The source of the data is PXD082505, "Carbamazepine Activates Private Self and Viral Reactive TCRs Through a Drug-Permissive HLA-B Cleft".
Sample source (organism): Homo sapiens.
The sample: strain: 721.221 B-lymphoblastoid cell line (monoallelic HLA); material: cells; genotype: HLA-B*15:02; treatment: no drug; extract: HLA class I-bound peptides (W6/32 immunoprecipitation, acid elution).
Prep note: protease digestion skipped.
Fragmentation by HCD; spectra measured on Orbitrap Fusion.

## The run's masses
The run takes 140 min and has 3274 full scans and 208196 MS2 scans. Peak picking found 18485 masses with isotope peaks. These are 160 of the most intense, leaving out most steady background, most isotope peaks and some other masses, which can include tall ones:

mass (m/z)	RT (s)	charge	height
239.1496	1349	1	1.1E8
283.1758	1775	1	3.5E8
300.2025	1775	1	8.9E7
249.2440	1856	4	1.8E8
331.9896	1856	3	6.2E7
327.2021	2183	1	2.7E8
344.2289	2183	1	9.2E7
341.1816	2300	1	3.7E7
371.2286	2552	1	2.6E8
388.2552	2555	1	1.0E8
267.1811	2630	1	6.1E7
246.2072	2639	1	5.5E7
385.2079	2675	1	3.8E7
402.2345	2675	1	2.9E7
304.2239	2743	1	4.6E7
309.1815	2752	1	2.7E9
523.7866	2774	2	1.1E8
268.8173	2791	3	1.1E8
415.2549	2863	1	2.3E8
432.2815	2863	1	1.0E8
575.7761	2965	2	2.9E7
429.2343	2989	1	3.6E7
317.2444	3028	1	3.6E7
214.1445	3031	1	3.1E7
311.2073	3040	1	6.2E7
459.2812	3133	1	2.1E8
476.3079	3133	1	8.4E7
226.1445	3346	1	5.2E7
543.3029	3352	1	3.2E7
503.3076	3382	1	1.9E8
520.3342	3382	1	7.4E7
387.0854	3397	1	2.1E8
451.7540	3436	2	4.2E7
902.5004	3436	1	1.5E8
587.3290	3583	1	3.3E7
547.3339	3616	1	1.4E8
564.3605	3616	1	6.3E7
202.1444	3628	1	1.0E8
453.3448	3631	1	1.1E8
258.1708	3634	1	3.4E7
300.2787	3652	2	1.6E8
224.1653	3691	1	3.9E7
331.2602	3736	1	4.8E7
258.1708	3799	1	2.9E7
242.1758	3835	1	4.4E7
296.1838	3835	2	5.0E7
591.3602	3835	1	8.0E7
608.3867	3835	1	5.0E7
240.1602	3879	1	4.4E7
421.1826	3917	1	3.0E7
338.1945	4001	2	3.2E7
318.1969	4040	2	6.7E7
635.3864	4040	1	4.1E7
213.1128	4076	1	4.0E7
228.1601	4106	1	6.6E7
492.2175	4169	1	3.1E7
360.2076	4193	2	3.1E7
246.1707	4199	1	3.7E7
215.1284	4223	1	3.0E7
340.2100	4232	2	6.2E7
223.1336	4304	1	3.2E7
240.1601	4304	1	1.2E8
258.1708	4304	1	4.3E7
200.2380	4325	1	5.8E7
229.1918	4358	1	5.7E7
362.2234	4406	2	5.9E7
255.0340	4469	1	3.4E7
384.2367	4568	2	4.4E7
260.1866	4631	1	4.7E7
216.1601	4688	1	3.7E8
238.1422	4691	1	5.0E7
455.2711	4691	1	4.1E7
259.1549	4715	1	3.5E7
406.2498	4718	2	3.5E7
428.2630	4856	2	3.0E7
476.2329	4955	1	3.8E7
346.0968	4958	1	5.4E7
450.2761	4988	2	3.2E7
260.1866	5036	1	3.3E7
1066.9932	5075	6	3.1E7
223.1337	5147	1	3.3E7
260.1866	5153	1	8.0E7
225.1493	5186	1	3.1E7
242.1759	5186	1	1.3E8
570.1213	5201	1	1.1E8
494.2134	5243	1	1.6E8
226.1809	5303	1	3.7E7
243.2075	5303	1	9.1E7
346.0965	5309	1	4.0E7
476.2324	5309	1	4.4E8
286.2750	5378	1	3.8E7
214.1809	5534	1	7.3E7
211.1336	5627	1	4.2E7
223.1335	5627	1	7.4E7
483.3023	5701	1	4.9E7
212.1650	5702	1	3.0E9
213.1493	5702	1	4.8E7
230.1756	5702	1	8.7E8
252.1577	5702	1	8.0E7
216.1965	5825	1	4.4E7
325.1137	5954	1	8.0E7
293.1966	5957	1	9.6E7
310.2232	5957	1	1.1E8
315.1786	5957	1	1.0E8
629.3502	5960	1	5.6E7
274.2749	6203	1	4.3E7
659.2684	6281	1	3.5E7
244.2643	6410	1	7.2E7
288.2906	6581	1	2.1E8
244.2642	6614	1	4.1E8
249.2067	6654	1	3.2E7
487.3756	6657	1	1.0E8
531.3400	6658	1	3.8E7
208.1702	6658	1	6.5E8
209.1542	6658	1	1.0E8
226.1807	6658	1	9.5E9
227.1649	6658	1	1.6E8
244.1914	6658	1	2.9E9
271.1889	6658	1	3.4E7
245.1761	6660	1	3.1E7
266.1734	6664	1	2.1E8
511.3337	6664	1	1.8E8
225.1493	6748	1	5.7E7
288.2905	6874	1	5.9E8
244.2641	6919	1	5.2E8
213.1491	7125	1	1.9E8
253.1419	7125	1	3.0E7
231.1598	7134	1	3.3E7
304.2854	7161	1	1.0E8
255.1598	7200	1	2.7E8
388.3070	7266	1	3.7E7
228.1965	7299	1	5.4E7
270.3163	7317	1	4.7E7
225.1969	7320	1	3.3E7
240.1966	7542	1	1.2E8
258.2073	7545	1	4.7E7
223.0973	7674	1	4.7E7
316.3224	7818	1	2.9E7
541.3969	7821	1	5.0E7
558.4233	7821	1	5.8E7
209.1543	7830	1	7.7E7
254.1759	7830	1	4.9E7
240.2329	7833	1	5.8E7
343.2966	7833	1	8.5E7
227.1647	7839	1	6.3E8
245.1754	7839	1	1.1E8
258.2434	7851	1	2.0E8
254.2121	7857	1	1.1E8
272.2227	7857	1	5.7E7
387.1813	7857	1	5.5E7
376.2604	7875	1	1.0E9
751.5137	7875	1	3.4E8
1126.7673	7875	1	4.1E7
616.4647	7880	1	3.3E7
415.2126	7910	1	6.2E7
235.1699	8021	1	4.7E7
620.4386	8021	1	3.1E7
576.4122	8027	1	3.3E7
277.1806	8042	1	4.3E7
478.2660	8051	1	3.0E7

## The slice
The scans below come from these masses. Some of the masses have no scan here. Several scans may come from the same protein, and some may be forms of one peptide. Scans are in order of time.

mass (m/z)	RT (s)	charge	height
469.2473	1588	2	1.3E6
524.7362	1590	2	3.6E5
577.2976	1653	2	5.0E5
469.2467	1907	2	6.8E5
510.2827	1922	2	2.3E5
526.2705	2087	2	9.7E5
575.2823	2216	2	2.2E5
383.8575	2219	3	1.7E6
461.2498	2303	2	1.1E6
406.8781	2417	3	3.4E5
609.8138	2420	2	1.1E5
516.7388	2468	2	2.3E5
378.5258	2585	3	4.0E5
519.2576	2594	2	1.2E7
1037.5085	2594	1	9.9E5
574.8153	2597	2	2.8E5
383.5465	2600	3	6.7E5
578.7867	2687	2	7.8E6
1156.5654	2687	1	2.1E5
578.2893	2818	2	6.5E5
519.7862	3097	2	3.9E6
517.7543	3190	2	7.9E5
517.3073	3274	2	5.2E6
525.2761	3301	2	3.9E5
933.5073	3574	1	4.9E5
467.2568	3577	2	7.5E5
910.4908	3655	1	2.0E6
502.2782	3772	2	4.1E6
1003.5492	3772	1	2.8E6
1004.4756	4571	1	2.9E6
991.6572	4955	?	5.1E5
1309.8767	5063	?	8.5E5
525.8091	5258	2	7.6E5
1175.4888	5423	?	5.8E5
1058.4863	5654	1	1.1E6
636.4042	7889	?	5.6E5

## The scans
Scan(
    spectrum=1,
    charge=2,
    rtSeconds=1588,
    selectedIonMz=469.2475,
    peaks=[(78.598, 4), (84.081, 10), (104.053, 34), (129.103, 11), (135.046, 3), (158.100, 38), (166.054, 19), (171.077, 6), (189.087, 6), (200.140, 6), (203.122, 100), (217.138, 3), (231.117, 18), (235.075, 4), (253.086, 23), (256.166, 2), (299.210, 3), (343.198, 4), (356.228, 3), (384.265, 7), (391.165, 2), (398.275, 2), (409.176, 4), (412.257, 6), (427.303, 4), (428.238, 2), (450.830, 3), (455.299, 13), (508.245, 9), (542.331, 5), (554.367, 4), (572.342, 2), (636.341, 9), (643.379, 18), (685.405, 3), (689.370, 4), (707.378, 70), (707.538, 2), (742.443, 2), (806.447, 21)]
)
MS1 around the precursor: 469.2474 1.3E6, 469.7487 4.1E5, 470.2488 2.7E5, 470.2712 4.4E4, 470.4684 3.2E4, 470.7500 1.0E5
Peak annotations: {"immonium K-NH3": 84.081, "immonium M": 104.053, "y1": 166.054, "y2-CH4SO": 189.087, "int(AK)": 200.140, "a2": 203.122, "b2": 231.117, "y2-H2O": 235.075, "y2": 253.086, "int(VGV)": 256.166, "int(VAK)": 299.210, "int(VGVS)": 343.198, "int(AKVG)": 356.228, "int(KVGV)": 384.265, "y4-H2O": 391.165, "int(VAKV)": 398.275, "y4": 409.176, "y5": 508.245, "y6-CH4SO": 572.342, "y6": 636.341, "y7-CH4SO": 643.379, "b7": 685.405, "y7-H2O": 689.370, "y7": 707.378, "y8-CH4SO": 742.443, "y8": 806.447}
Likeliest peptide: MVAKVGVSM[Oxidation]
How sure: almost certain, 99%

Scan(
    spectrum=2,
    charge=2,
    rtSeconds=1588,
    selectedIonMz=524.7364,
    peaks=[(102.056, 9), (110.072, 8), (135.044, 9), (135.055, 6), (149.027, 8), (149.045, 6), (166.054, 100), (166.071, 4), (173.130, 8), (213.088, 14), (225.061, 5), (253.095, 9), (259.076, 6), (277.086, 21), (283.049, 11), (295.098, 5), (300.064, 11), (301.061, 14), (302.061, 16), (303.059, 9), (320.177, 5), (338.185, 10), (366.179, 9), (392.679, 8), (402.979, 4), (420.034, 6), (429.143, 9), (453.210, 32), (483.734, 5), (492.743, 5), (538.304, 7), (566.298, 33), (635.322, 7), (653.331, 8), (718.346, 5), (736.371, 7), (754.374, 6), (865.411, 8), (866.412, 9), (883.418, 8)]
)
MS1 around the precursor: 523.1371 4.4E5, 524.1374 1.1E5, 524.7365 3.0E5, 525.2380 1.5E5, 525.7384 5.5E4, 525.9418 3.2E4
Peak annotations: {"immonium E": 102.056, "immonium H": 110.072, "y1": 166.054, "a2": 173.130, "int(HD)": 253.095, "y2-H2O": 277.086, "y2": 295.098, "b3-H2O": 320.177, "b3": 338.185, "int(LHD)": 366.179, "b4": 453.210, "a5": 538.304, "b5": 566.298, "b6-H2O": 635.322, "b6": 653.331, "b7-H2O": 736.371, "b7": 754.374, "b8-H2O": 865.411, "b8": 883.418}
Likeliest peptide: SLHDISTEM[Oxidation]
How sure: almost certain, 99%

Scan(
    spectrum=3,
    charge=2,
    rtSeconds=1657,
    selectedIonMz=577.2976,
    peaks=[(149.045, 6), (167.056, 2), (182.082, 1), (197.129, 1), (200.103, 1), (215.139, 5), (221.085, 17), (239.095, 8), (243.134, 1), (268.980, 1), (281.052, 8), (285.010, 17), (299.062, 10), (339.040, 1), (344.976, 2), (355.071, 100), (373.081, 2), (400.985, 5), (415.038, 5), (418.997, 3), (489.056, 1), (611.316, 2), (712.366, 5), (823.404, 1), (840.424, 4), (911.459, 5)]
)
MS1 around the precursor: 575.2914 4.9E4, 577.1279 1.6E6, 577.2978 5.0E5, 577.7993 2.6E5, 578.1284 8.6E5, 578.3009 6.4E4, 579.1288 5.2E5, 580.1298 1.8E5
Peak annotations: {"y1": 182.082, "a2": 215.139, "b2": 243.134, "y5": 611.316, "y6": 712.366, "y7-NH3": 823.404, "y7": 840.424, "y8": 911.459}
Likeliest peptide: ELAQTTRTAY
How sure: highly likely, 90%

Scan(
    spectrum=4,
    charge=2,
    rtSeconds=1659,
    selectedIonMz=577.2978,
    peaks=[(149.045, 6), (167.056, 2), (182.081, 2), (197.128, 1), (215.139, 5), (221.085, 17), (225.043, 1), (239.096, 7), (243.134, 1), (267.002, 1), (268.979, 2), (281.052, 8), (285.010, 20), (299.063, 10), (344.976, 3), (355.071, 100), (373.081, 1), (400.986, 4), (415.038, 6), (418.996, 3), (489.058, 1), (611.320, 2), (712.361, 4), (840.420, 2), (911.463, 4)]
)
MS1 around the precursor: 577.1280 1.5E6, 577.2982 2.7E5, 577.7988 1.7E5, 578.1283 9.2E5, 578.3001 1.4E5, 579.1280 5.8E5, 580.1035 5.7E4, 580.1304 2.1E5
The same precursor as scan 3 and at about the same time. Shared peaks include scan 3's b2, y1, y5, y6, y7 and y8.
Peak annotations: {"y1": 182.081, "a2": 215.139, "b2": 243.134, "y5": 611.320, "y6": 712.361, "y7": 840.420, "y8": 911.463}
Likeliest peptide: ELAQTTRTAY
How sure: highly likely, 90%

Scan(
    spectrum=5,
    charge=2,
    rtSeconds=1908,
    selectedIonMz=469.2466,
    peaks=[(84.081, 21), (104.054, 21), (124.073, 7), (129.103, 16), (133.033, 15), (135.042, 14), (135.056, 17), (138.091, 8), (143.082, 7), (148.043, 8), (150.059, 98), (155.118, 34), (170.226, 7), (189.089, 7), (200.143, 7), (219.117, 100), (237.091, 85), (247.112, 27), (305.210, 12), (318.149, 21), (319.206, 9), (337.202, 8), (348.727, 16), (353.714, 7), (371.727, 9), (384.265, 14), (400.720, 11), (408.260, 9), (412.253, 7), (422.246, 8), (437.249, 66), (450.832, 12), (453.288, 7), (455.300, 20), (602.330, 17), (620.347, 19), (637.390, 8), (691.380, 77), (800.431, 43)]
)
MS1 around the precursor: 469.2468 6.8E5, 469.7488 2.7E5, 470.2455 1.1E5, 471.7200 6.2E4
Peak annotations: {"immonium K-NH3": 84.081, "immonium M": 104.054, "y1": 150.059, "a2": 219.117, "y2": 237.091, "b2": 247.112, "b3": 318.149, "int(KVGV)": 384.265, "parent-CH4SO^2+": 437.249, "b6": 602.330, "y6": 620.347, "y7": 691.380}
Likeliest peptide: M[Oxidation]VAKVGVSM
How sure: almost certain, 99%

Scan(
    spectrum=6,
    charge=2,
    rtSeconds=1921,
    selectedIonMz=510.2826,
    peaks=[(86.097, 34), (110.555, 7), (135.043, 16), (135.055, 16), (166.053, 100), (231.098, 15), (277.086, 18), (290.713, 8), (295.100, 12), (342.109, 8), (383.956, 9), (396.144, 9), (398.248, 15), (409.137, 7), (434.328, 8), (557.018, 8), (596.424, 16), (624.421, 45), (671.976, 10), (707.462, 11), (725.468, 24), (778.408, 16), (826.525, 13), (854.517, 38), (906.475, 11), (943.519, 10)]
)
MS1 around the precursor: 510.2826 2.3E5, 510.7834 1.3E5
Peak annotations: {"immonium L/I": 86.097, "y1": 166.053, "y2-CH4SO": 231.098, "y2-H2O": 277.086, "y2": 295.100, "y3": 396.144, "b3": 398.248, "a5": 596.424, "b5": 624.421, "b6-H2O": 707.462, "b6": 725.468, "y6": 778.408, "b7": 854.517, "y7": 906.475}
Likeliest peptide: IQRLITEM[Oxidation]
How sure: almost certain, 99%

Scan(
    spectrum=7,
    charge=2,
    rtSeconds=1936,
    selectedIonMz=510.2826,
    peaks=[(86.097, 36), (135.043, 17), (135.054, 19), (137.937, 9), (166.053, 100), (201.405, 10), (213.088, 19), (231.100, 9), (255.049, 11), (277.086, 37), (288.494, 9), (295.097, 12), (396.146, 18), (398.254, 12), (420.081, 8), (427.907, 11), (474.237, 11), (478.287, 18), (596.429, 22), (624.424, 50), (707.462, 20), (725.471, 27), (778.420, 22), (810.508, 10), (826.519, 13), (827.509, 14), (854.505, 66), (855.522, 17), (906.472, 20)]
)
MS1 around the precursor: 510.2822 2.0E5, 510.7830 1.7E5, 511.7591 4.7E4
Same precursor as scan 6 and at about the same time. The peaks in common include scan 6's b5, b6, b7, y1, y2, y3, y6 and y7.
Peak annotations: {"immonium L/I": 86.097, "y1": 166.053, "y2-CH4SO": 231.100, "y2-H2O": 277.086, "y2": 295.097, "y3": 396.146, "b3": 398.254, "parent-CH4SO^2+": 478.287, "a5": 596.429, "b5": 624.424, "b6-H2O": 707.462, "b6": 725.471, "y6": 778.420, "a7": 826.519, "b7": 854.505, "y7": 906.472}
Likeliest peptide: IQRLITEM[Oxidation]
How sure: almost certain, 99%

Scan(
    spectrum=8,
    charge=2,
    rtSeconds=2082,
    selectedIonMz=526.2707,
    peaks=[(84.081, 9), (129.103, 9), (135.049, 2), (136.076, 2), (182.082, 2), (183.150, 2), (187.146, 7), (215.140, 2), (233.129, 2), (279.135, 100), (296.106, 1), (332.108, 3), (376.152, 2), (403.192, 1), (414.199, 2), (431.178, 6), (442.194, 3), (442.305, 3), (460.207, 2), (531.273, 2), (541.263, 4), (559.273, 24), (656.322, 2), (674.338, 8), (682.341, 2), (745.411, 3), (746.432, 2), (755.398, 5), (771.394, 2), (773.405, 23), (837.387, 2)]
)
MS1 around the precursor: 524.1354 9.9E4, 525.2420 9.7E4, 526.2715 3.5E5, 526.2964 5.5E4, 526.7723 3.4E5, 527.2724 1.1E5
Peak annotations: {"immonium K-NH3": 84.081, "immonium Y": 136.076, "y1": 182.082, "a2": 187.146, "b2": 215.140, "y2": 279.135, "int(SED)": 332.108, "int(SEDV)": 431.178, "int(KSED)": 460.207, "b6-H2O": 656.322, "b6": 674.338, "a7": 745.411, "b7-H2O": 755.398, "b7": 773.405}
Likeliest peptide: TLKSEDVPY
How sure: almost certain, 98%

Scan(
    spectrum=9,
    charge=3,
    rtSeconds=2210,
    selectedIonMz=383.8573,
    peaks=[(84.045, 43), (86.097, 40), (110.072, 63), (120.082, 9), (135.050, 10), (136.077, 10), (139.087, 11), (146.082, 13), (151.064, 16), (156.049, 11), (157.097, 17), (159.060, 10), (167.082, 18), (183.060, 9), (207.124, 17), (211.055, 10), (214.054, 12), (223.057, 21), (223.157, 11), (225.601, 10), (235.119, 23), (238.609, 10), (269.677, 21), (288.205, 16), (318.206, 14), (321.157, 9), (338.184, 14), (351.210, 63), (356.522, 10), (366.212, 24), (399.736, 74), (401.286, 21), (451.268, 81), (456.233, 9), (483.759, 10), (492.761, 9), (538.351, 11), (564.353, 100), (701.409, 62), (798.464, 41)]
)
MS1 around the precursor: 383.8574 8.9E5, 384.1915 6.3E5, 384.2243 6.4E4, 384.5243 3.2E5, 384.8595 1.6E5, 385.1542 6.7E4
Peak annotations: {"immonium L/I": 86.097, "immonium H": 110.072, "immonium Y": 136.077, "int(PH-CO)": 207.124, "int(PH)": 235.119, "y2-NH3": 321.157, "y2": 338.184, "y5^2+": 351.210, "y6^2+": 399.736, "y3": 451.268, "y4": 564.353, "y5": 701.409, "y6": 798.464}
Likeliest peptide: TM[Oxidation]CPHILRY
How sure: almost certain, 99%

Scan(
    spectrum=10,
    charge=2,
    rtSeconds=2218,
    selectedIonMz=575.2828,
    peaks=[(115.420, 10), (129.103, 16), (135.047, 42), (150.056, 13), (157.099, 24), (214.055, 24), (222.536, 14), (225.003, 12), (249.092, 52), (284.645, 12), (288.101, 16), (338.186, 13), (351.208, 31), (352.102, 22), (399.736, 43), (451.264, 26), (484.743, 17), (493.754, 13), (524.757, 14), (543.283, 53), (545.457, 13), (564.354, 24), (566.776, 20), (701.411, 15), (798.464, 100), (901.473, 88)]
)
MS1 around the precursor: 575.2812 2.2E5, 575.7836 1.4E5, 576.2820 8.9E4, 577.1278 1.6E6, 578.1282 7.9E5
The same neutral mass as scan 9, in a different charge state and at about the same time. Recurring here: that scan's y2, y3, y4, y5, y5^2+, y6 and y6^2+.
Peak annotations: {"b2": 249.092, "b3-CH4SO": 288.101, "y2": 338.186, "y5^2+": 351.208, "b3": 352.102, "y6^2+": 399.736, "y3": 451.264, "b8^2+": 484.743, "y8^2+": 524.757, "parent-CH4SO^2+": 543.283, "y4": 564.354, "parent-NH3^2+": 566.776, "y5": 701.411, "y6": 798.464, "y7": 901.473}
Likeliest peptide: TM[Oxidation]CPHILRY
How sure: almost certain, 99%

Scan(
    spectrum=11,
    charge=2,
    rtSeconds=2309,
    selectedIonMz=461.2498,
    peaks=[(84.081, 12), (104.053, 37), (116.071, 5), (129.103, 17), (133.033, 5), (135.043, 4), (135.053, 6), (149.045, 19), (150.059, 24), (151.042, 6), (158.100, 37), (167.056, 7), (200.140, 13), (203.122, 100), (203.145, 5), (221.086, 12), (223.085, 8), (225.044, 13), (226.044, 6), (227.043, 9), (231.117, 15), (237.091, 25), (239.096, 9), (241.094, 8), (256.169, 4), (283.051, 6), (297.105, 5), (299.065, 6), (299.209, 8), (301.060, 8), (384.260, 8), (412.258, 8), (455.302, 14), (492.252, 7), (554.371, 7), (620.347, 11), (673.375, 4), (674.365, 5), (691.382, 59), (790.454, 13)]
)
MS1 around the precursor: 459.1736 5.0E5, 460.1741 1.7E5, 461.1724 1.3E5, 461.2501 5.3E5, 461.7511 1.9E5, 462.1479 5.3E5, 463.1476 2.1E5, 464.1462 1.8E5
Compared with scan 5, the neutral mass is about 15.99 Da lighter. Recurring here: scan 5's y1, y2, y6 and y7. Moved by the same mass: that scan's b2 to 231.117.
Peak annotations: {"immonium K-NH3": 84.081, "immonium M": 104.053, "y1": 150.059, "int(AK)": 200.140, "a2": 203.122, "b2": 231.117, "y2": 237.091, "int(VGV)": 256.169, "int(VAK)": 299.209, "int(KVGV)": 384.260, "y5": 492.252, "y6": 620.347, "y7-H2O": 673.375, "y7-NH3": 674.365, "y7": 691.382, "y8": 790.454}
Likeliest peptide: MVAKVGVSM
How sure: almost certain, 99%

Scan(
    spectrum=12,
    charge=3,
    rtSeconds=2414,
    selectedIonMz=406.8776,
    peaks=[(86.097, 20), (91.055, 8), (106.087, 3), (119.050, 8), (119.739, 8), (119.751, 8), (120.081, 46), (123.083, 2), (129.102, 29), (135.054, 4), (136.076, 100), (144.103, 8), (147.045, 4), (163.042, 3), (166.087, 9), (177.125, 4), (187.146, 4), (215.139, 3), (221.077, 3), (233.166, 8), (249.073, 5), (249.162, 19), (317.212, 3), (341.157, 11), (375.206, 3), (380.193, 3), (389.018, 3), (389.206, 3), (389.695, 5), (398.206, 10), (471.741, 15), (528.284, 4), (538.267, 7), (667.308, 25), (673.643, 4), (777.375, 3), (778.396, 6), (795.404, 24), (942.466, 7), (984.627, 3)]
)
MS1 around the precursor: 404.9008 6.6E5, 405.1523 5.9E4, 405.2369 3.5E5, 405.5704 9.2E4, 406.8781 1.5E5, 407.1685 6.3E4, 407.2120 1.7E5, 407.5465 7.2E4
Peak annotations: {"immonium L/I": 86.097, "immonium F": 120.081, "immonium Y": 136.076, "y1": 166.087, "a2": 249.162, "y6-NH3^2+": 389.695, "y6^2+": 398.206, "y7^2+": 471.741, "y8^2+": 528.284, "y4": 538.267, "y5": 667.308, "y6": 795.404, "y7": 942.466}
Likeliest peptide: YIFKERESF
How sure: almost certain, 99%

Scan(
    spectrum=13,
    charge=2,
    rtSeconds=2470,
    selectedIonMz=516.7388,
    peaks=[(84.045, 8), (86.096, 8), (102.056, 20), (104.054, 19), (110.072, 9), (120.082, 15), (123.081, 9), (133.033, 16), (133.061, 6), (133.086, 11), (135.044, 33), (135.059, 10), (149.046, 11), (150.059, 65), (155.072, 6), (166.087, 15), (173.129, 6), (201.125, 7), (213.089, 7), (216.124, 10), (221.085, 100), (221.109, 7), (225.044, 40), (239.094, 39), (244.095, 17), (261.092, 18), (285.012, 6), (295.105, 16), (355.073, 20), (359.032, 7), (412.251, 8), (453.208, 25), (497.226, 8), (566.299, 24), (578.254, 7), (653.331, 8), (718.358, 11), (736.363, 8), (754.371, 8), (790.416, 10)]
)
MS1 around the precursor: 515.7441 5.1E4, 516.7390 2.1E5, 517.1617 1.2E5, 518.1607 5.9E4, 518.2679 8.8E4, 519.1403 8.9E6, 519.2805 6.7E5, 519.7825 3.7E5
Relative to scan 2, this peptide measures about 16.00 Da lighter. The peaks in common include that scan's b4, b5, b6 and b7. Moved by the same mass: scan 2's y1 to 150.059.
Peak annotations: {"immonium E-H2O": 84.045, "immonium L/I": 86.096, "immonium E": 102.056, "immonium M": 104.054, "immonium H": 110.072, "y1": 150.059, "a2": 173.129, "b2": 201.125, "y2-H2O": 261.092, "b4": 453.208, "b5": 566.299, "b6": 653.331, "b7-H2O": 736.363, "b7": 754.371}
Likeliest peptide: SLHDISTEM
How sure: almost certain, 99%

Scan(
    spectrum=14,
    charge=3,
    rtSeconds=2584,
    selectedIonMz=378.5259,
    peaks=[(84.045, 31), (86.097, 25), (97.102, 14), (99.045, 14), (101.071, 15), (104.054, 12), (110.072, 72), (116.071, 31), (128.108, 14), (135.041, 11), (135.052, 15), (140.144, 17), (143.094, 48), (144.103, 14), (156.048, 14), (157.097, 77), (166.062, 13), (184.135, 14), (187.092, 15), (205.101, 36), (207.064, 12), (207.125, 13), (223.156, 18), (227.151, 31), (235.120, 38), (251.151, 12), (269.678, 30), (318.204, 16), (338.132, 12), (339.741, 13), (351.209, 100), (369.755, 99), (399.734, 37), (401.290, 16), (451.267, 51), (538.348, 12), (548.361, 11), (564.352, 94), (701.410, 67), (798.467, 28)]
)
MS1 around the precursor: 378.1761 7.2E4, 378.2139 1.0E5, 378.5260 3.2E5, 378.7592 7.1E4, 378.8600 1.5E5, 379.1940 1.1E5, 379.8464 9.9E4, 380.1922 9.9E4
Compared with scan 9, this peptide measures about 15.99 Da lighter. Shared peaks include scan 9's y3, y4, y5, y5^2+, y6 and y6^2+.
Peak annotations: {"immonium L/I": 86.097, "immonium M": 104.054, "immonium H": 110.072, "a2": 205.101, "int(PH-CO)": 207.125, "int(HI-CO)": 223.156, "int(PH)": 235.120, "int(HI)": 251.151, "y5^2+": 351.209, "y6^2+": 399.734, "y3": 451.267, "y4": 564.352, "y5": 701.410, "y6": 798.467}
Likeliest peptide: TMCPHILRY
How sure: almost certain, 99%

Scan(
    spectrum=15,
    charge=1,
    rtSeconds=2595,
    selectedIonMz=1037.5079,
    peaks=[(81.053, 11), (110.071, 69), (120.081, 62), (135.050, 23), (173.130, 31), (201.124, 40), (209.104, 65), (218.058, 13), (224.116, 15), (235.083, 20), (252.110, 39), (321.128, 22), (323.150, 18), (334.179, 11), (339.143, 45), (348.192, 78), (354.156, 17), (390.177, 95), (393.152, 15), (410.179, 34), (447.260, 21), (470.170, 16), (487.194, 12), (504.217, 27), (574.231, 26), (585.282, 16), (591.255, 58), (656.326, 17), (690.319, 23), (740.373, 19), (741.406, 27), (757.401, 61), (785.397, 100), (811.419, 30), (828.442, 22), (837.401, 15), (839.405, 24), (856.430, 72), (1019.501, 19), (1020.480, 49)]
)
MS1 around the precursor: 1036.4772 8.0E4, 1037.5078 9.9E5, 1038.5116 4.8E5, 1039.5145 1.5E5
Peak annotations: {"immonium H": 110.071, "immonium F": 120.081, "a2": 173.130, "b2": 201.124, "int(HA)": 209.104, "int(NH-CO)": 224.116, "int(NH)": 252.110, "int(FVS)": 334.179, "int(SNH)": 339.143, "b3": 348.192, "y3": 390.177, "int(SNHA)": 410.179, "b4": 447.260, "y4-NH3": 487.194, "y4": 504.217, "y5-NH3": 574.231, "y5": 591.255, "y6": 690.319, "a7": 757.401, "b7": 785.397, "a8": 828.442, "y7": 837.401, "b8-NH3": 839.405, "b8": 856.430, "parent-H2O": 1019.501, "parent-NH3": 1020.480}
Likeliest peptide: SLFVSNHAY
How sure: almost certain, 99%

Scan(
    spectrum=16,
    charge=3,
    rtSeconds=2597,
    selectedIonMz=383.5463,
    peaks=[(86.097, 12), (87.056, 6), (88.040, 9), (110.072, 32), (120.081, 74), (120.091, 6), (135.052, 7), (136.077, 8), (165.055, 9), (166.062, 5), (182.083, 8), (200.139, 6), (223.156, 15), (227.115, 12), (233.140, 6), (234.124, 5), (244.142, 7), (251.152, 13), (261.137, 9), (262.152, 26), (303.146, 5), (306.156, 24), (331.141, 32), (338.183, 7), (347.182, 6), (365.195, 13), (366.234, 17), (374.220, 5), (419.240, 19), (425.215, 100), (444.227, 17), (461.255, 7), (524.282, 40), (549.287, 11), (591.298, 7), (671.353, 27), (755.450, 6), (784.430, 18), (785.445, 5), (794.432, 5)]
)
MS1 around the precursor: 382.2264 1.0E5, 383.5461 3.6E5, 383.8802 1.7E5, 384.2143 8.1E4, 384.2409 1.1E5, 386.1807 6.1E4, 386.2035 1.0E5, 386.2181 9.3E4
Peak annotations: {"immonium L/I": 86.097, "a1": 87.056, "immonium H": 110.072, "immonium F": 120.081, "immonium Y": 136.077, "y1": 182.083, "a2": 200.139, "int(IH-CO)": 223.156, "int(SR)": 244.142, "int(IH)": 251.152, "y6^3+": 262.152, "y2": 338.183, "b3-H2O": 347.182, "b3": 365.195, "y3": 425.215, "y7^2+": 461.255, "y4": 524.282, "y5": 671.353, "y6": 784.430, "b7-NH3": 794.432}
Likeliest peptide: NIHIFVSRY
How sure: almost certain, 99%

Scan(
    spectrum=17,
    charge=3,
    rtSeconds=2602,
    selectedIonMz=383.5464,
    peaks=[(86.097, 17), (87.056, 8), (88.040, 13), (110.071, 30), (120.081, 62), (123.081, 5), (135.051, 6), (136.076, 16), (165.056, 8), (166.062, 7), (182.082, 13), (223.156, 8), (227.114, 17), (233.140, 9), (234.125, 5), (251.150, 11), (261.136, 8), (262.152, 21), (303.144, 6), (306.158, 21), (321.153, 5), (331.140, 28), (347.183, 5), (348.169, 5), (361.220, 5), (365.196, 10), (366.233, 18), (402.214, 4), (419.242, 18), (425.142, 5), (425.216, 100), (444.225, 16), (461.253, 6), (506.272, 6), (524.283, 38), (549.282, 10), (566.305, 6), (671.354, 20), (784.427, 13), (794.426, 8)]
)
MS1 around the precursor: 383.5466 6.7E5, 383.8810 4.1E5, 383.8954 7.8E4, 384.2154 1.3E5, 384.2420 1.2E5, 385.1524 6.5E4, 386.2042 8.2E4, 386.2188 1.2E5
Same precursor as scan 16 and at about the same time. Recurring here: scan 16's b3, y1, y3, y4, y5, y6^3+ and y7^2+.
Peak annotations: {"immonium L/I": 86.097, "a1": 87.056, "immonium H": 110.071, "immonium F": 120.081, "immonium Y": 136.076, "y1": 182.082, "int(IH-CO)": 223.156, "int(IH)": 251.150, "y6^3+": 262.152, "y2-NH3": 321.153, "b3-H2O": 347.183, "b3-NH3": 348.169, "b3": 365.196, "y3": 425.216, "y7^2+": 461.253, "y4-H2O": 506.272, "y4": 524.283, "y5": 671.354, "b7-NH3": 794.426}
Likeliest peptide: NIHIFVSRY
How sure: almost certain, 99%

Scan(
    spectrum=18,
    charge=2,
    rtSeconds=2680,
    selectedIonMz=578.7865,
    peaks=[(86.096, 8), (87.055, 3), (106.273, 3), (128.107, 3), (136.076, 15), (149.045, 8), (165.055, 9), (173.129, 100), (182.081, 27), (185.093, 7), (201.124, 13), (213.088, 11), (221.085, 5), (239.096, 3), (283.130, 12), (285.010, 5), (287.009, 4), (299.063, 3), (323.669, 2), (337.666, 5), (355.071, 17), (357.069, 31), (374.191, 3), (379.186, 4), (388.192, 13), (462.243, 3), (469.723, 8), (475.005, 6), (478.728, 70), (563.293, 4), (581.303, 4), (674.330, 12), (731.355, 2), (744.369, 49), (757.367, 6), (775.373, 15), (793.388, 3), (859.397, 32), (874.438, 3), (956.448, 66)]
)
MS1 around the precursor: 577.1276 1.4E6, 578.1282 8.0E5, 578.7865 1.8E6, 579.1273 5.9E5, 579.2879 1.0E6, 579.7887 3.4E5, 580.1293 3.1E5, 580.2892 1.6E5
Peak annotations: {"immonium L/I": 86.096, "immonium Y": 136.076, "a2": 173.129, "y1": 182.081, "int(PD-CO)": 185.093, "b2": 201.124, "int(PD)": 213.088, "y2": 283.130, "int(YRAA)": 462.243, "y8-H2O^2+": 469.723, "y8^2+": 478.728, "y5-H2O": 563.293, "y5": 581.303, "int(PDYRAA)": 674.330, "y6": 744.369, "y7": 859.397, "b8": 874.438, "y8": 956.448}
Likeliest peptide: SLPDYRAATY
How sure: almost certain, 99%

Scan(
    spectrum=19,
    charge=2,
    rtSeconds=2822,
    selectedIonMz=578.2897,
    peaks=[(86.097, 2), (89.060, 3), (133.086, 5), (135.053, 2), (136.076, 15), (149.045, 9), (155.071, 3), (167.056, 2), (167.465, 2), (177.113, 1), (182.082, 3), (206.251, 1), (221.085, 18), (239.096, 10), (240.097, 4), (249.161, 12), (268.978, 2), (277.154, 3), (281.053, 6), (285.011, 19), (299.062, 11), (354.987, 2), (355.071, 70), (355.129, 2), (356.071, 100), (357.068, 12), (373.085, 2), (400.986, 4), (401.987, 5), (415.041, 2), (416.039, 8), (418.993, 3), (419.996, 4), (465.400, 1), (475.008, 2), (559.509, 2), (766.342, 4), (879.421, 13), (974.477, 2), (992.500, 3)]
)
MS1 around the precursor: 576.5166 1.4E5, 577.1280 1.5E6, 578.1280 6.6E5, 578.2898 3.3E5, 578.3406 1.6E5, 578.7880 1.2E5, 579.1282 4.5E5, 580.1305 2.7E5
Peak annotations: {"immonium L/I": 86.097, "immonium Y": 136.076, "y1": 182.082, "a2": 249.161, "b2": 277.154, "y6": 766.342, "y7": 879.421, "b8": 974.477, "y8": 992.500}
Likeliest peptide: YLIDRDPTY
How sure: highly likely, 95%

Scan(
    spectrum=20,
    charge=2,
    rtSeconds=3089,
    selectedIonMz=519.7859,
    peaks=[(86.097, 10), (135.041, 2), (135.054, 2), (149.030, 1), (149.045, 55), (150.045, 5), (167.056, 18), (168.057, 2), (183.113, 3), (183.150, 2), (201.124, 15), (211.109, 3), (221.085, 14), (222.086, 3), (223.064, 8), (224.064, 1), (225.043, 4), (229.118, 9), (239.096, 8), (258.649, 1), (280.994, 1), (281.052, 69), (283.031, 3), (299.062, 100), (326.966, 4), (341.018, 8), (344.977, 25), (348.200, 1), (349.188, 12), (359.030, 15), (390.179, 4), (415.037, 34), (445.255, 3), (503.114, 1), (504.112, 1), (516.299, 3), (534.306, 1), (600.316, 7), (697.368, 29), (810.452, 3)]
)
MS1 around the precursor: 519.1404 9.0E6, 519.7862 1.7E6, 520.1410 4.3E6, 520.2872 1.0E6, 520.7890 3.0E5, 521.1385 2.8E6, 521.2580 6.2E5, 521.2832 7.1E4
Peak annotations: {"immonium L/I": 86.097, "a2": 201.124, "b2-H2O": 211.109, "b2": 229.118, "y6^2+": 349.188, "y3": 390.179, "y5": 600.316, "y6": 697.368, "y7": 810.452}
Likeliest peptide: EVLPPIHAY
How sure: almost certain, 99%

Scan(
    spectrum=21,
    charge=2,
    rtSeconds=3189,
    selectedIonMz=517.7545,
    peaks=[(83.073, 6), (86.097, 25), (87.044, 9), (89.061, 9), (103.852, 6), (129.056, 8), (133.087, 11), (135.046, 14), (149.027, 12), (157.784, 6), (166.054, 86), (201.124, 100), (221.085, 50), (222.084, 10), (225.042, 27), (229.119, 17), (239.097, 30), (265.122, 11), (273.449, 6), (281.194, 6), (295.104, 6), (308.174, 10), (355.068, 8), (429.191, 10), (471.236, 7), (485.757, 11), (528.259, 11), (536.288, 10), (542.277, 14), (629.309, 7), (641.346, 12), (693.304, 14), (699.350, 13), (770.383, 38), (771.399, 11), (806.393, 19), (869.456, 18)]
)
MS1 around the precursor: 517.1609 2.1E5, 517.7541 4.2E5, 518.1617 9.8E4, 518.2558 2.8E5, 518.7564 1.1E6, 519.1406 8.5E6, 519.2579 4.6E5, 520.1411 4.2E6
Peak annotations: {"immonium L/I": 86.097, "y1": 166.054, "a2": 201.124, "b2": 229.119, "y2": 265.122, "int(LGH)": 308.174, "int(GHYA)": 429.191, "int(LGHY)": 471.236, "parent-CH4SO^2+": 485.757, "b5": 536.288, "y6-CH4SO": 629.309, "y6": 693.304, "b6": 699.350, "b7": 770.383, "y7": 806.393, "b8": 869.456}
Likeliest peptide: DLLGHYAVM[Oxidation]
How sure: highly likely, 95%

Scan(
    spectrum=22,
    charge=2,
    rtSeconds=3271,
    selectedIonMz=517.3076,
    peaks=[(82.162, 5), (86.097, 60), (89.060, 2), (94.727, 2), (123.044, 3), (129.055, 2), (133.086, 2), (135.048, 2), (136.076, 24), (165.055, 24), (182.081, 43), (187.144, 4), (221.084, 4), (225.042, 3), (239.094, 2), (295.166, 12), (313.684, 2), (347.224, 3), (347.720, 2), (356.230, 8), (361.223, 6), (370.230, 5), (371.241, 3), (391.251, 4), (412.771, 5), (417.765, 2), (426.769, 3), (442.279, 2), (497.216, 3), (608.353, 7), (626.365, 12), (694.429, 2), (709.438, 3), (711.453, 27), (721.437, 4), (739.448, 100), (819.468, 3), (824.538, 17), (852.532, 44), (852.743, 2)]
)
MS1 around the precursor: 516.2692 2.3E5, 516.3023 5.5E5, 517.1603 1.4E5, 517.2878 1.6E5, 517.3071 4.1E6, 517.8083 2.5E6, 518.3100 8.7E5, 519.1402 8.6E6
Peak annotations: {"immonium L/I": 86.097, "immonium Y": 136.076, "y1": 182.081, "a2": 187.144, "y2": 295.166, "b6^2+": 313.684, "b7-H2O^2+": 361.223, "b7^2+": 370.230, "b3": 371.241, "b8-H2O^2+": 417.765, "b8^2+": 426.769, "b4": 442.279, "b6-H2O": 608.353, "b6": 626.365, "a7": 711.453, "b7-H2O": 721.437, "b7": 739.448, "y7": 819.468, "a8": 824.538, "b8": 852.532}
Likeliest peptide: TLRAPSLLY
How sure: almost certain, 99%

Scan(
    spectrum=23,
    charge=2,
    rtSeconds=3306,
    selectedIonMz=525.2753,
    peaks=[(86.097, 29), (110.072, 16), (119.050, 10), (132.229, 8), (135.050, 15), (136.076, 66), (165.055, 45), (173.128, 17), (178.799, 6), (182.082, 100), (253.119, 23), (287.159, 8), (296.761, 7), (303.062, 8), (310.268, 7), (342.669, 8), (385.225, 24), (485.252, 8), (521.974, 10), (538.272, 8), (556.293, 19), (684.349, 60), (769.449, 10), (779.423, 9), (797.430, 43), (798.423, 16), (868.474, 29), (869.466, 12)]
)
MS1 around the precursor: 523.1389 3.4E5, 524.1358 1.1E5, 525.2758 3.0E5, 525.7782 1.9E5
Peak annotations: {"immonium L/I": 86.097, "immonium H": 110.072, "immonium Y": 136.076, "a2": 173.128, "y1": 182.082, "y2": 253.119, "b4": 485.252, "b5-H2O": 538.272, "b5": 556.293, "b6": 684.349, "b7-H2O": 779.423, "b7": 797.430, "b8": 868.474}
Likeliest peptide: SLFHAQLAY
How sure: highly likely, 95%

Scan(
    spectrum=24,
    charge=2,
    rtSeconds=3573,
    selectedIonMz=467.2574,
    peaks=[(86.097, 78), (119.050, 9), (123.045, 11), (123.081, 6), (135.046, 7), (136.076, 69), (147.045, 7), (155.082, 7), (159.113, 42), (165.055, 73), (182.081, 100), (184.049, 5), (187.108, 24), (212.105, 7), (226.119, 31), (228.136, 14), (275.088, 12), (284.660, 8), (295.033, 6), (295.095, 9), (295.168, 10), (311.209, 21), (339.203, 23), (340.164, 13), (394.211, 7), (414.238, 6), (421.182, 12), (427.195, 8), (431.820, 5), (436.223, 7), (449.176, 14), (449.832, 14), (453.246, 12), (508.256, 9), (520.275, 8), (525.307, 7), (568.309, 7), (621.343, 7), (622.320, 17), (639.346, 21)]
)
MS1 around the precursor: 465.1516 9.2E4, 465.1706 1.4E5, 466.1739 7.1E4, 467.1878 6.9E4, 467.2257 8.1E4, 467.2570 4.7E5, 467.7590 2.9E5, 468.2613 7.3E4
Peak annotations: {"immonium L/I": 86.097, "immonium Y": 136.076, "int(PG)": 155.082, "a2": 159.113, "y1": 182.081, "b2": 187.108, "int(NP)": 212.105, "int(PGA)": 226.119, "int(IN)": 228.136, "y2": 295.168, "int(PGAI)": 339.203, "int(NPGA)": 340.164, "b4": 414.238, "y5": 520.275, "b6": 568.309, "b7-NH3": 622.320, "b7": 639.346}
Likeliest peptide: SVINPGAIY
How sure: almost certain, 98%

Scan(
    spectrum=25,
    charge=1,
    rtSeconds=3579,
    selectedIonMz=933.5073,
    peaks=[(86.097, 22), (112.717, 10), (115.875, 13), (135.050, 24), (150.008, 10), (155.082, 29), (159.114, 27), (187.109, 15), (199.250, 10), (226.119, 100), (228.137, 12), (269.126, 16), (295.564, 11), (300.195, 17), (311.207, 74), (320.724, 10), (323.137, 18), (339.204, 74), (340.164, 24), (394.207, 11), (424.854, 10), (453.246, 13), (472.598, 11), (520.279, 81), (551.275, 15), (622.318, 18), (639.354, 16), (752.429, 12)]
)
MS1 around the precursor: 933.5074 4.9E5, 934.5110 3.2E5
The same neutral mass as scan 24, in a different charge state and at about the same time. The peaks in common include scan 24's b2, b7 and y5.
Peak annotations: {"immonium L/I": 86.097, "a2": 159.114, "b2": 187.109, "int(PGA)": 226.119, "int(NPG)": 269.126, "b3": 300.195, "int(PGAI)": 339.204, "int(NPGA)": 340.164, "y5": 520.279, "b6-NH3": 551.275, "b7-NH3": 622.318, "b7": 639.354, "b8": 752.429}
Likeliest peptide: SVINPGAIY
How sure: almost certain, 98%

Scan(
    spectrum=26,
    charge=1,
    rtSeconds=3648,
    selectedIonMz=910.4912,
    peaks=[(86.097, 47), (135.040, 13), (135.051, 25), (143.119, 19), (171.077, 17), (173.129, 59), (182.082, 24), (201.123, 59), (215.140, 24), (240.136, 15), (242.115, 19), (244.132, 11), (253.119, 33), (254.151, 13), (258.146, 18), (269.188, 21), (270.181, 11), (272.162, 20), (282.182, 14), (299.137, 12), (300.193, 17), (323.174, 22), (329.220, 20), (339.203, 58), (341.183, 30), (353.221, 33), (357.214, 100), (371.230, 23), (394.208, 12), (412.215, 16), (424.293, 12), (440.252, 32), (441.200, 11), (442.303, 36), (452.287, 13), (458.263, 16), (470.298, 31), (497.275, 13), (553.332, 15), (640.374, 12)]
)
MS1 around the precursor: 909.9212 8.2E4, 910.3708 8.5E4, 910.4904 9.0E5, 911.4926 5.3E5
Peak annotations: {"immonium L/I": 86.097, "a2": 173.129, "y1": 182.082, "b2": 201.123, "int(IT)": 215.140, "y2": 253.119, "int(GIT-H2O)": 254.151, "int(LVG)": 270.181, "int(GIT)": 272.162, "b3": 300.193, "a4": 329.220, "b4-H2O": 339.203, "b4": 357.214, "int(VGIT)": 371.230, "y4": 441.200, "a5": 442.303, "b5-H2O": 452.287, "b5": 470.298, "b6-H2O": 553.332, "b7-H2O": 640.374}
Likeliest peptide: SLVGITSAY
How sure: almost certain, 99%

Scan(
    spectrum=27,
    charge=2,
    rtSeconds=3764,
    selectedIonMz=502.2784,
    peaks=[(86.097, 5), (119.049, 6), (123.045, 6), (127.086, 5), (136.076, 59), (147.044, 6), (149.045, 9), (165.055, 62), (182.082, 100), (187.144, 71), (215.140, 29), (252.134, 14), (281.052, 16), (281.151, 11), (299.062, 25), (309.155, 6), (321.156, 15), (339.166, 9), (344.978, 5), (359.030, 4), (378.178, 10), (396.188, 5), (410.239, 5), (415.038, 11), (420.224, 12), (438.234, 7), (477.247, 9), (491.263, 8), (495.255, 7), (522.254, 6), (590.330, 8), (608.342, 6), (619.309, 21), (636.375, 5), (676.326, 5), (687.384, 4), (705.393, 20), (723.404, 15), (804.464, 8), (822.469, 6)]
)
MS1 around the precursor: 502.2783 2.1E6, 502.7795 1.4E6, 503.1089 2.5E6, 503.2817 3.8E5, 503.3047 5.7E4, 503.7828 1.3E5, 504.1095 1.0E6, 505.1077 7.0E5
Peak annotations: {"immonium L/I": 86.097, "immonium Y": 136.076, "y1": 182.082, "a2": 187.144, "b2": 215.140, "int(GPP)": 252.134, "y2": 281.151, "int(GPPG)": 309.155, "int(PPGS)": 339.166, "int(PPGSV)": 438.234, "y5": 522.254, "y6": 619.309, "b7": 636.375, "y7": 676.326, "b8-H2O": 705.393, "b8": 723.404, "b9-H2O": 804.464, "b9": 822.469}
Likeliest peptide: TILGPPGSVY
How sure: almost certain, 99%

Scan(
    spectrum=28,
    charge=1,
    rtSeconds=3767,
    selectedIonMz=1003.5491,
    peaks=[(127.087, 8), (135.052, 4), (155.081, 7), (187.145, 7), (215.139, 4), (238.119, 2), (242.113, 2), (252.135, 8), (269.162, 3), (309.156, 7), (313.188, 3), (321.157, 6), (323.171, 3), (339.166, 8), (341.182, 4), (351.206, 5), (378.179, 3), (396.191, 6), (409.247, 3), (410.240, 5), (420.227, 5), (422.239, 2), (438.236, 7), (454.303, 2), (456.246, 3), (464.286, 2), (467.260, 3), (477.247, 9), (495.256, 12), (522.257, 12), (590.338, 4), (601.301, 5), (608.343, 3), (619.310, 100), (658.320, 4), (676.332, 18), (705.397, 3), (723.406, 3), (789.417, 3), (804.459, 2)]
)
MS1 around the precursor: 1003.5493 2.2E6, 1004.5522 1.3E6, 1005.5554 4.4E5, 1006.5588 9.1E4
Same neutral mass as scan 27, in a different charge state and at about the same time. The peaks in common include scan 27's b2, b8, y5, y6 and y7.
Peak annotations: {"int(GP-CO)": 127.087, "int(GP)": 155.081, "a2": 187.145, "b2": 215.139, "int(PGS)": 242.113, "int(GPP)": 252.135, "int(GPPG)": 309.156, "int(PPGS)": 339.166, "int(PGSV)": 341.182, "int(PPGSV)": 438.236, "b5-H2O": 464.286, "y5": 522.257, "y6-H2O": 601.301, "y6": 619.310, "y7-H2O": 658.320, "y7": 676.332, "b8-H2O": 705.397, "b8": 723.406, "y8": 789.417, "b9-H2O": 804.459}
Likeliest peptide: TILGPPGSVY
How sure: almost certain, 99%

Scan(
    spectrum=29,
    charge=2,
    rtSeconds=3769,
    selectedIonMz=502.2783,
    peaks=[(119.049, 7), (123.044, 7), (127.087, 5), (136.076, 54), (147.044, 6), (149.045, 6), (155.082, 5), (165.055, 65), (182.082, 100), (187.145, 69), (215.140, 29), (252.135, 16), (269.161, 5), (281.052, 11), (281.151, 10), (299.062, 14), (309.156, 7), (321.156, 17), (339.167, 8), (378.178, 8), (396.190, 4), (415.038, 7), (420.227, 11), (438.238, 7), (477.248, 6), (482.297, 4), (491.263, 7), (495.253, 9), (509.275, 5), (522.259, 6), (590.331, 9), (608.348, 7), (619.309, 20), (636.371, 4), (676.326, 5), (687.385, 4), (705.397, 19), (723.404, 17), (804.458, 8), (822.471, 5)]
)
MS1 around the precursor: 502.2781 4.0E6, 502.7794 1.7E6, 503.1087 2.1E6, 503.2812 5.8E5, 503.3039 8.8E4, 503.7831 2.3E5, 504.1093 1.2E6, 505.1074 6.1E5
The same precursor as scan 27 and at about the same time. The peaks in common include scan 27's b7, b8, b9, y1, y2, y5, y6 and y7.
Peak annotations: {"int(GP-CO)": 127.087, "immonium Y": 136.076, "int(GP)": 155.082, "y1": 182.082, "a2": 187.145, "b2": 215.140, "int(GPP)": 252.135, "y2": 281.151, "int(GPPG)": 309.156, "int(PPGS)": 339.167, "int(PPGSV)": 438.238, "b5": 482.297, "y5": 522.259, "y6": 619.309, "b7": 636.371, "y7": 676.326, "b8-H2O": 705.397, "b8": 723.404, "b9-H2O": 804.458, "b9": 822.471}
Likeliest peptide: TILGPPGSVY
How sure: almost certain, 99%

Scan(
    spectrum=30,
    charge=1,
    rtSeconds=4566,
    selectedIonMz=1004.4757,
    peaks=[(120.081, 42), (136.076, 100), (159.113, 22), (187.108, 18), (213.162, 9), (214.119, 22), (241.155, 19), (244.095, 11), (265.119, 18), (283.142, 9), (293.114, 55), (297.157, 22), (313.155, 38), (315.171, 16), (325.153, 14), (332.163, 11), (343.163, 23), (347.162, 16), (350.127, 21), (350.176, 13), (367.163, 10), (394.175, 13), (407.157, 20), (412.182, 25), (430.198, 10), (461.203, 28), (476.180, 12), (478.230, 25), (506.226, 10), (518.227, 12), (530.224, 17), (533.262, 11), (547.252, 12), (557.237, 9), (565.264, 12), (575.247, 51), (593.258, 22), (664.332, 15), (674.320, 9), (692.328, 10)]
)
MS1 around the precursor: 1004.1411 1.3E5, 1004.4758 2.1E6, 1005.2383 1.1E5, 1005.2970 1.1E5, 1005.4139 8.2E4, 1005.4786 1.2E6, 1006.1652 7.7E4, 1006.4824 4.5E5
Peak annotations: {"immonium F": 120.081, "immonium Y": 136.076, "a2": 159.113, "b2": 187.108, "int(GGV)": 214.119, "int(EGG)": 244.095, "int(YE-CO)": 265.119, "int(YE)": 293.114, "y2": 313.155, "int(EGGV)": 343.163, "b3": 350.176, "int(YEGG)": 407.157, "b4-H2O": 461.203, "b5-H2O": 518.227, "a6": 565.264, "b6-H2O": 575.247, "b6": 593.258, "a7": 664.332, "b7-H2O": 674.320, "b7": 692.328}
Likeliest peptide: SVYEGGVFF
How sure: highly likely, 90%

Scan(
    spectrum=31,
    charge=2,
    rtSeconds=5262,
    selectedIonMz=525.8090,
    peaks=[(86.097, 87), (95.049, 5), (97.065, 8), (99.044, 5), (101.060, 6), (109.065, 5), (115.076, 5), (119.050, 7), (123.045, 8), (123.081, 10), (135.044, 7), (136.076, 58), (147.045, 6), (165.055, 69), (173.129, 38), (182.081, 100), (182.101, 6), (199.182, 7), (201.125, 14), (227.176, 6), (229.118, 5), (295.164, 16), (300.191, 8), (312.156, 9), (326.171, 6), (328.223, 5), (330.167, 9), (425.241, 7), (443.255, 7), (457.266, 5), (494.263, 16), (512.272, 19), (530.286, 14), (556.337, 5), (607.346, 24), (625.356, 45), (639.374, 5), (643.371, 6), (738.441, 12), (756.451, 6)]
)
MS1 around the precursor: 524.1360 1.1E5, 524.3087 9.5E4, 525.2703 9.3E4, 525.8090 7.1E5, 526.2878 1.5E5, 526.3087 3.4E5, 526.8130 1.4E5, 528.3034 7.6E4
Peak annotations: {"immonium L/I": 86.097, "immonium Y": 136.076, "int(SL-CO)": 173.129, "y1": 182.081, "int(LL-CO)": 199.182, "int(SL)": 201.125, "int(LL)": 227.176, "y2": 295.164, "b3-H2O": 312.156, "b3": 330.167, "b4-H2O": 425.241, "b4": 443.255, "b5-H2O": 512.272, "b5": 530.286, "b6-H2O": 625.356, "b6": 643.371, "b7-H2O": 738.441, "b7": 756.451}
Likeliest peptide: ESLLSILIY
How sure: more likely than not, 80%
Alternative assignments: SIVETILIY, less likely, 10%
The evidence is split between these peptides.

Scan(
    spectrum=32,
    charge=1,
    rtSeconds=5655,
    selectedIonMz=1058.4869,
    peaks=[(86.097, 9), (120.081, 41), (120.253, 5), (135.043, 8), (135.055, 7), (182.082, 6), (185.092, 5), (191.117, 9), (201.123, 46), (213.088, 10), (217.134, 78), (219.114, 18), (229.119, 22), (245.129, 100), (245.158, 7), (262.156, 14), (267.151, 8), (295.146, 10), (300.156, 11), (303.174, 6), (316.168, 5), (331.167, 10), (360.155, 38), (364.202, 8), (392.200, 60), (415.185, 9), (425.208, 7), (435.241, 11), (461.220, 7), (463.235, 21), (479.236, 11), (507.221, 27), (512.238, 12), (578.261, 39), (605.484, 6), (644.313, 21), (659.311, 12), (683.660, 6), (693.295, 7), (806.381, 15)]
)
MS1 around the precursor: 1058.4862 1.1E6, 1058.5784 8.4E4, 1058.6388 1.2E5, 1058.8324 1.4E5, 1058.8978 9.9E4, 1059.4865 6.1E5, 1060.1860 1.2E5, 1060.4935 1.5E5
Peak annotations: {"immonium L/I": 86.097, "immonium F": 120.081, "y1": 182.082, "a2": 201.123, "b2": 229.119, "b3": 300.156, "int(DPF)": 360.155, "int(PFF)": 392.200, "b4": 415.185, "int(PFFA)": 463.235, "b5": 512.238, "y5": 644.313, "b6": 659.311, "b7": 806.381}
Likeliest peptide: DIADPFFAY
How sure: almost certain, 99%

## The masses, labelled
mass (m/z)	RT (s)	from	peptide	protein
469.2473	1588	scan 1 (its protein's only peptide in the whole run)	MVAKVGVSM[Oxidation]	TMEM14C (rests on one peptide)
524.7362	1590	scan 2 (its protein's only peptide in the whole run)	SLHDISTEM[Oxidation]	RFFL (rests on one peptide)
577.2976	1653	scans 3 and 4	ELAQTTRTAY	CCT8
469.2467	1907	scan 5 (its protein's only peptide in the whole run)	M[Oxidation]VAKVGVSM	TMEM14C (rests on one peptide)
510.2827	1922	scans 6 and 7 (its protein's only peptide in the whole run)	IQRLITEM[Oxidation]	CCDC14 (rests on one peptide)
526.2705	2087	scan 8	TLKSEDVPY	ATP6AP1
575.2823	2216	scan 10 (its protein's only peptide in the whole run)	TM[Oxidation]CPHILRY	EIF3E (rests on one peptide)
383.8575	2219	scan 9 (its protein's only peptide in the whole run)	TM[Oxidation]CPHILRY	EIF3E (rests on one peptide)
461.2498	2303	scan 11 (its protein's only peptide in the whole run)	MVAKVGVSM	TMEM14C (rests on one peptide)
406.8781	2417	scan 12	YIFKERESF	ASCC1
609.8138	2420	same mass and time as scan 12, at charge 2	YIFKERESF	ASCC1
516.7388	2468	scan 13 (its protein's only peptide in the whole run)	SLHDISTEM	RFFL (rests on one peptide)
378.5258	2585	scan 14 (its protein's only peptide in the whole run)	TMCPHILRY	EIF3E (rests on one peptide)
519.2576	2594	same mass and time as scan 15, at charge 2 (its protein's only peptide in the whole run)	SLFVSNHAY	ALDOA (rests on one peptide)
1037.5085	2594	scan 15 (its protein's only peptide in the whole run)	SLFVSNHAY	ALDOA (rests on one peptide)
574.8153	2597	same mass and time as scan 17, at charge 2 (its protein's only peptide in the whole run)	NIHIFVSRY	WASHC4 (rests on one peptide)
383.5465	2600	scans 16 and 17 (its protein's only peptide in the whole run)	NIHIFVSRY	WASHC4 (rests on one peptide)
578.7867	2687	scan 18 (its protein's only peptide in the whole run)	SLPDYRAATY	HEATR1 (rests on one peptide)
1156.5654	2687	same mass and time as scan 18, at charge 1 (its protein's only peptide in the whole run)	SLPDYRAATY	HEATR1 (rests on one peptide)
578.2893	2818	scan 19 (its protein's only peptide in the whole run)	YLIDRDPTY	KCTD2 (or a close relative) (rests on one peptide)
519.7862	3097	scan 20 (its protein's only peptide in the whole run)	EVLPPIHAY	FEM1B (rests on one peptide)
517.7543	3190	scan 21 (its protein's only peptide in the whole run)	DLLGHYAVM[Oxidation]	ILF2 (rests on one peptide)
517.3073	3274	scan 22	TLRAPSLLY	ASCC1
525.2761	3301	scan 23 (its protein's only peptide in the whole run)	SLFHAQLAY	PPP2R5E (rests on one peptide)
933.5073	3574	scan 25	SVINPGAIY	ITGA4
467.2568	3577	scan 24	SVINPGAIY	ITGA4
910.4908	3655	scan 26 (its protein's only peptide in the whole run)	SLVGITSAY	PPP1R12A (rests on one peptide)
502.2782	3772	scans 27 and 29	TILGPPGSVY	UBE2E1 (or a close relative)
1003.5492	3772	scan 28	TILGPPGSVY	UBE2E1 (or a close relative)
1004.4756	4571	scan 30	SVYEGGVFF	UBE2E1 (or a close relative)
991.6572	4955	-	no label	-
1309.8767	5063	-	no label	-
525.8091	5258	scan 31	ESLLSILIY (uncertain)	-
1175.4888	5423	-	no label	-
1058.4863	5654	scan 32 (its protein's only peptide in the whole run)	DIADPFFAY	PHF14 (rests on one peptide)
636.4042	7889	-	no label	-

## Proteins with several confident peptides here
- Scans 12 and 22: 2 peptides of Activating signal cointegrator 1 complex subunit 1 (ASCC1, Q8N9N2). These scans cover residues 62-70 and 332-340 of its 400 residues.
- Scans 27, 28, 29 and 30: 2 peptides of Ubiquitin-conjugating enzyme E2 E1 (UBE2E1, P51965). These scans cover residues 82-97 of its 193 residues. Each could also come from a close relative.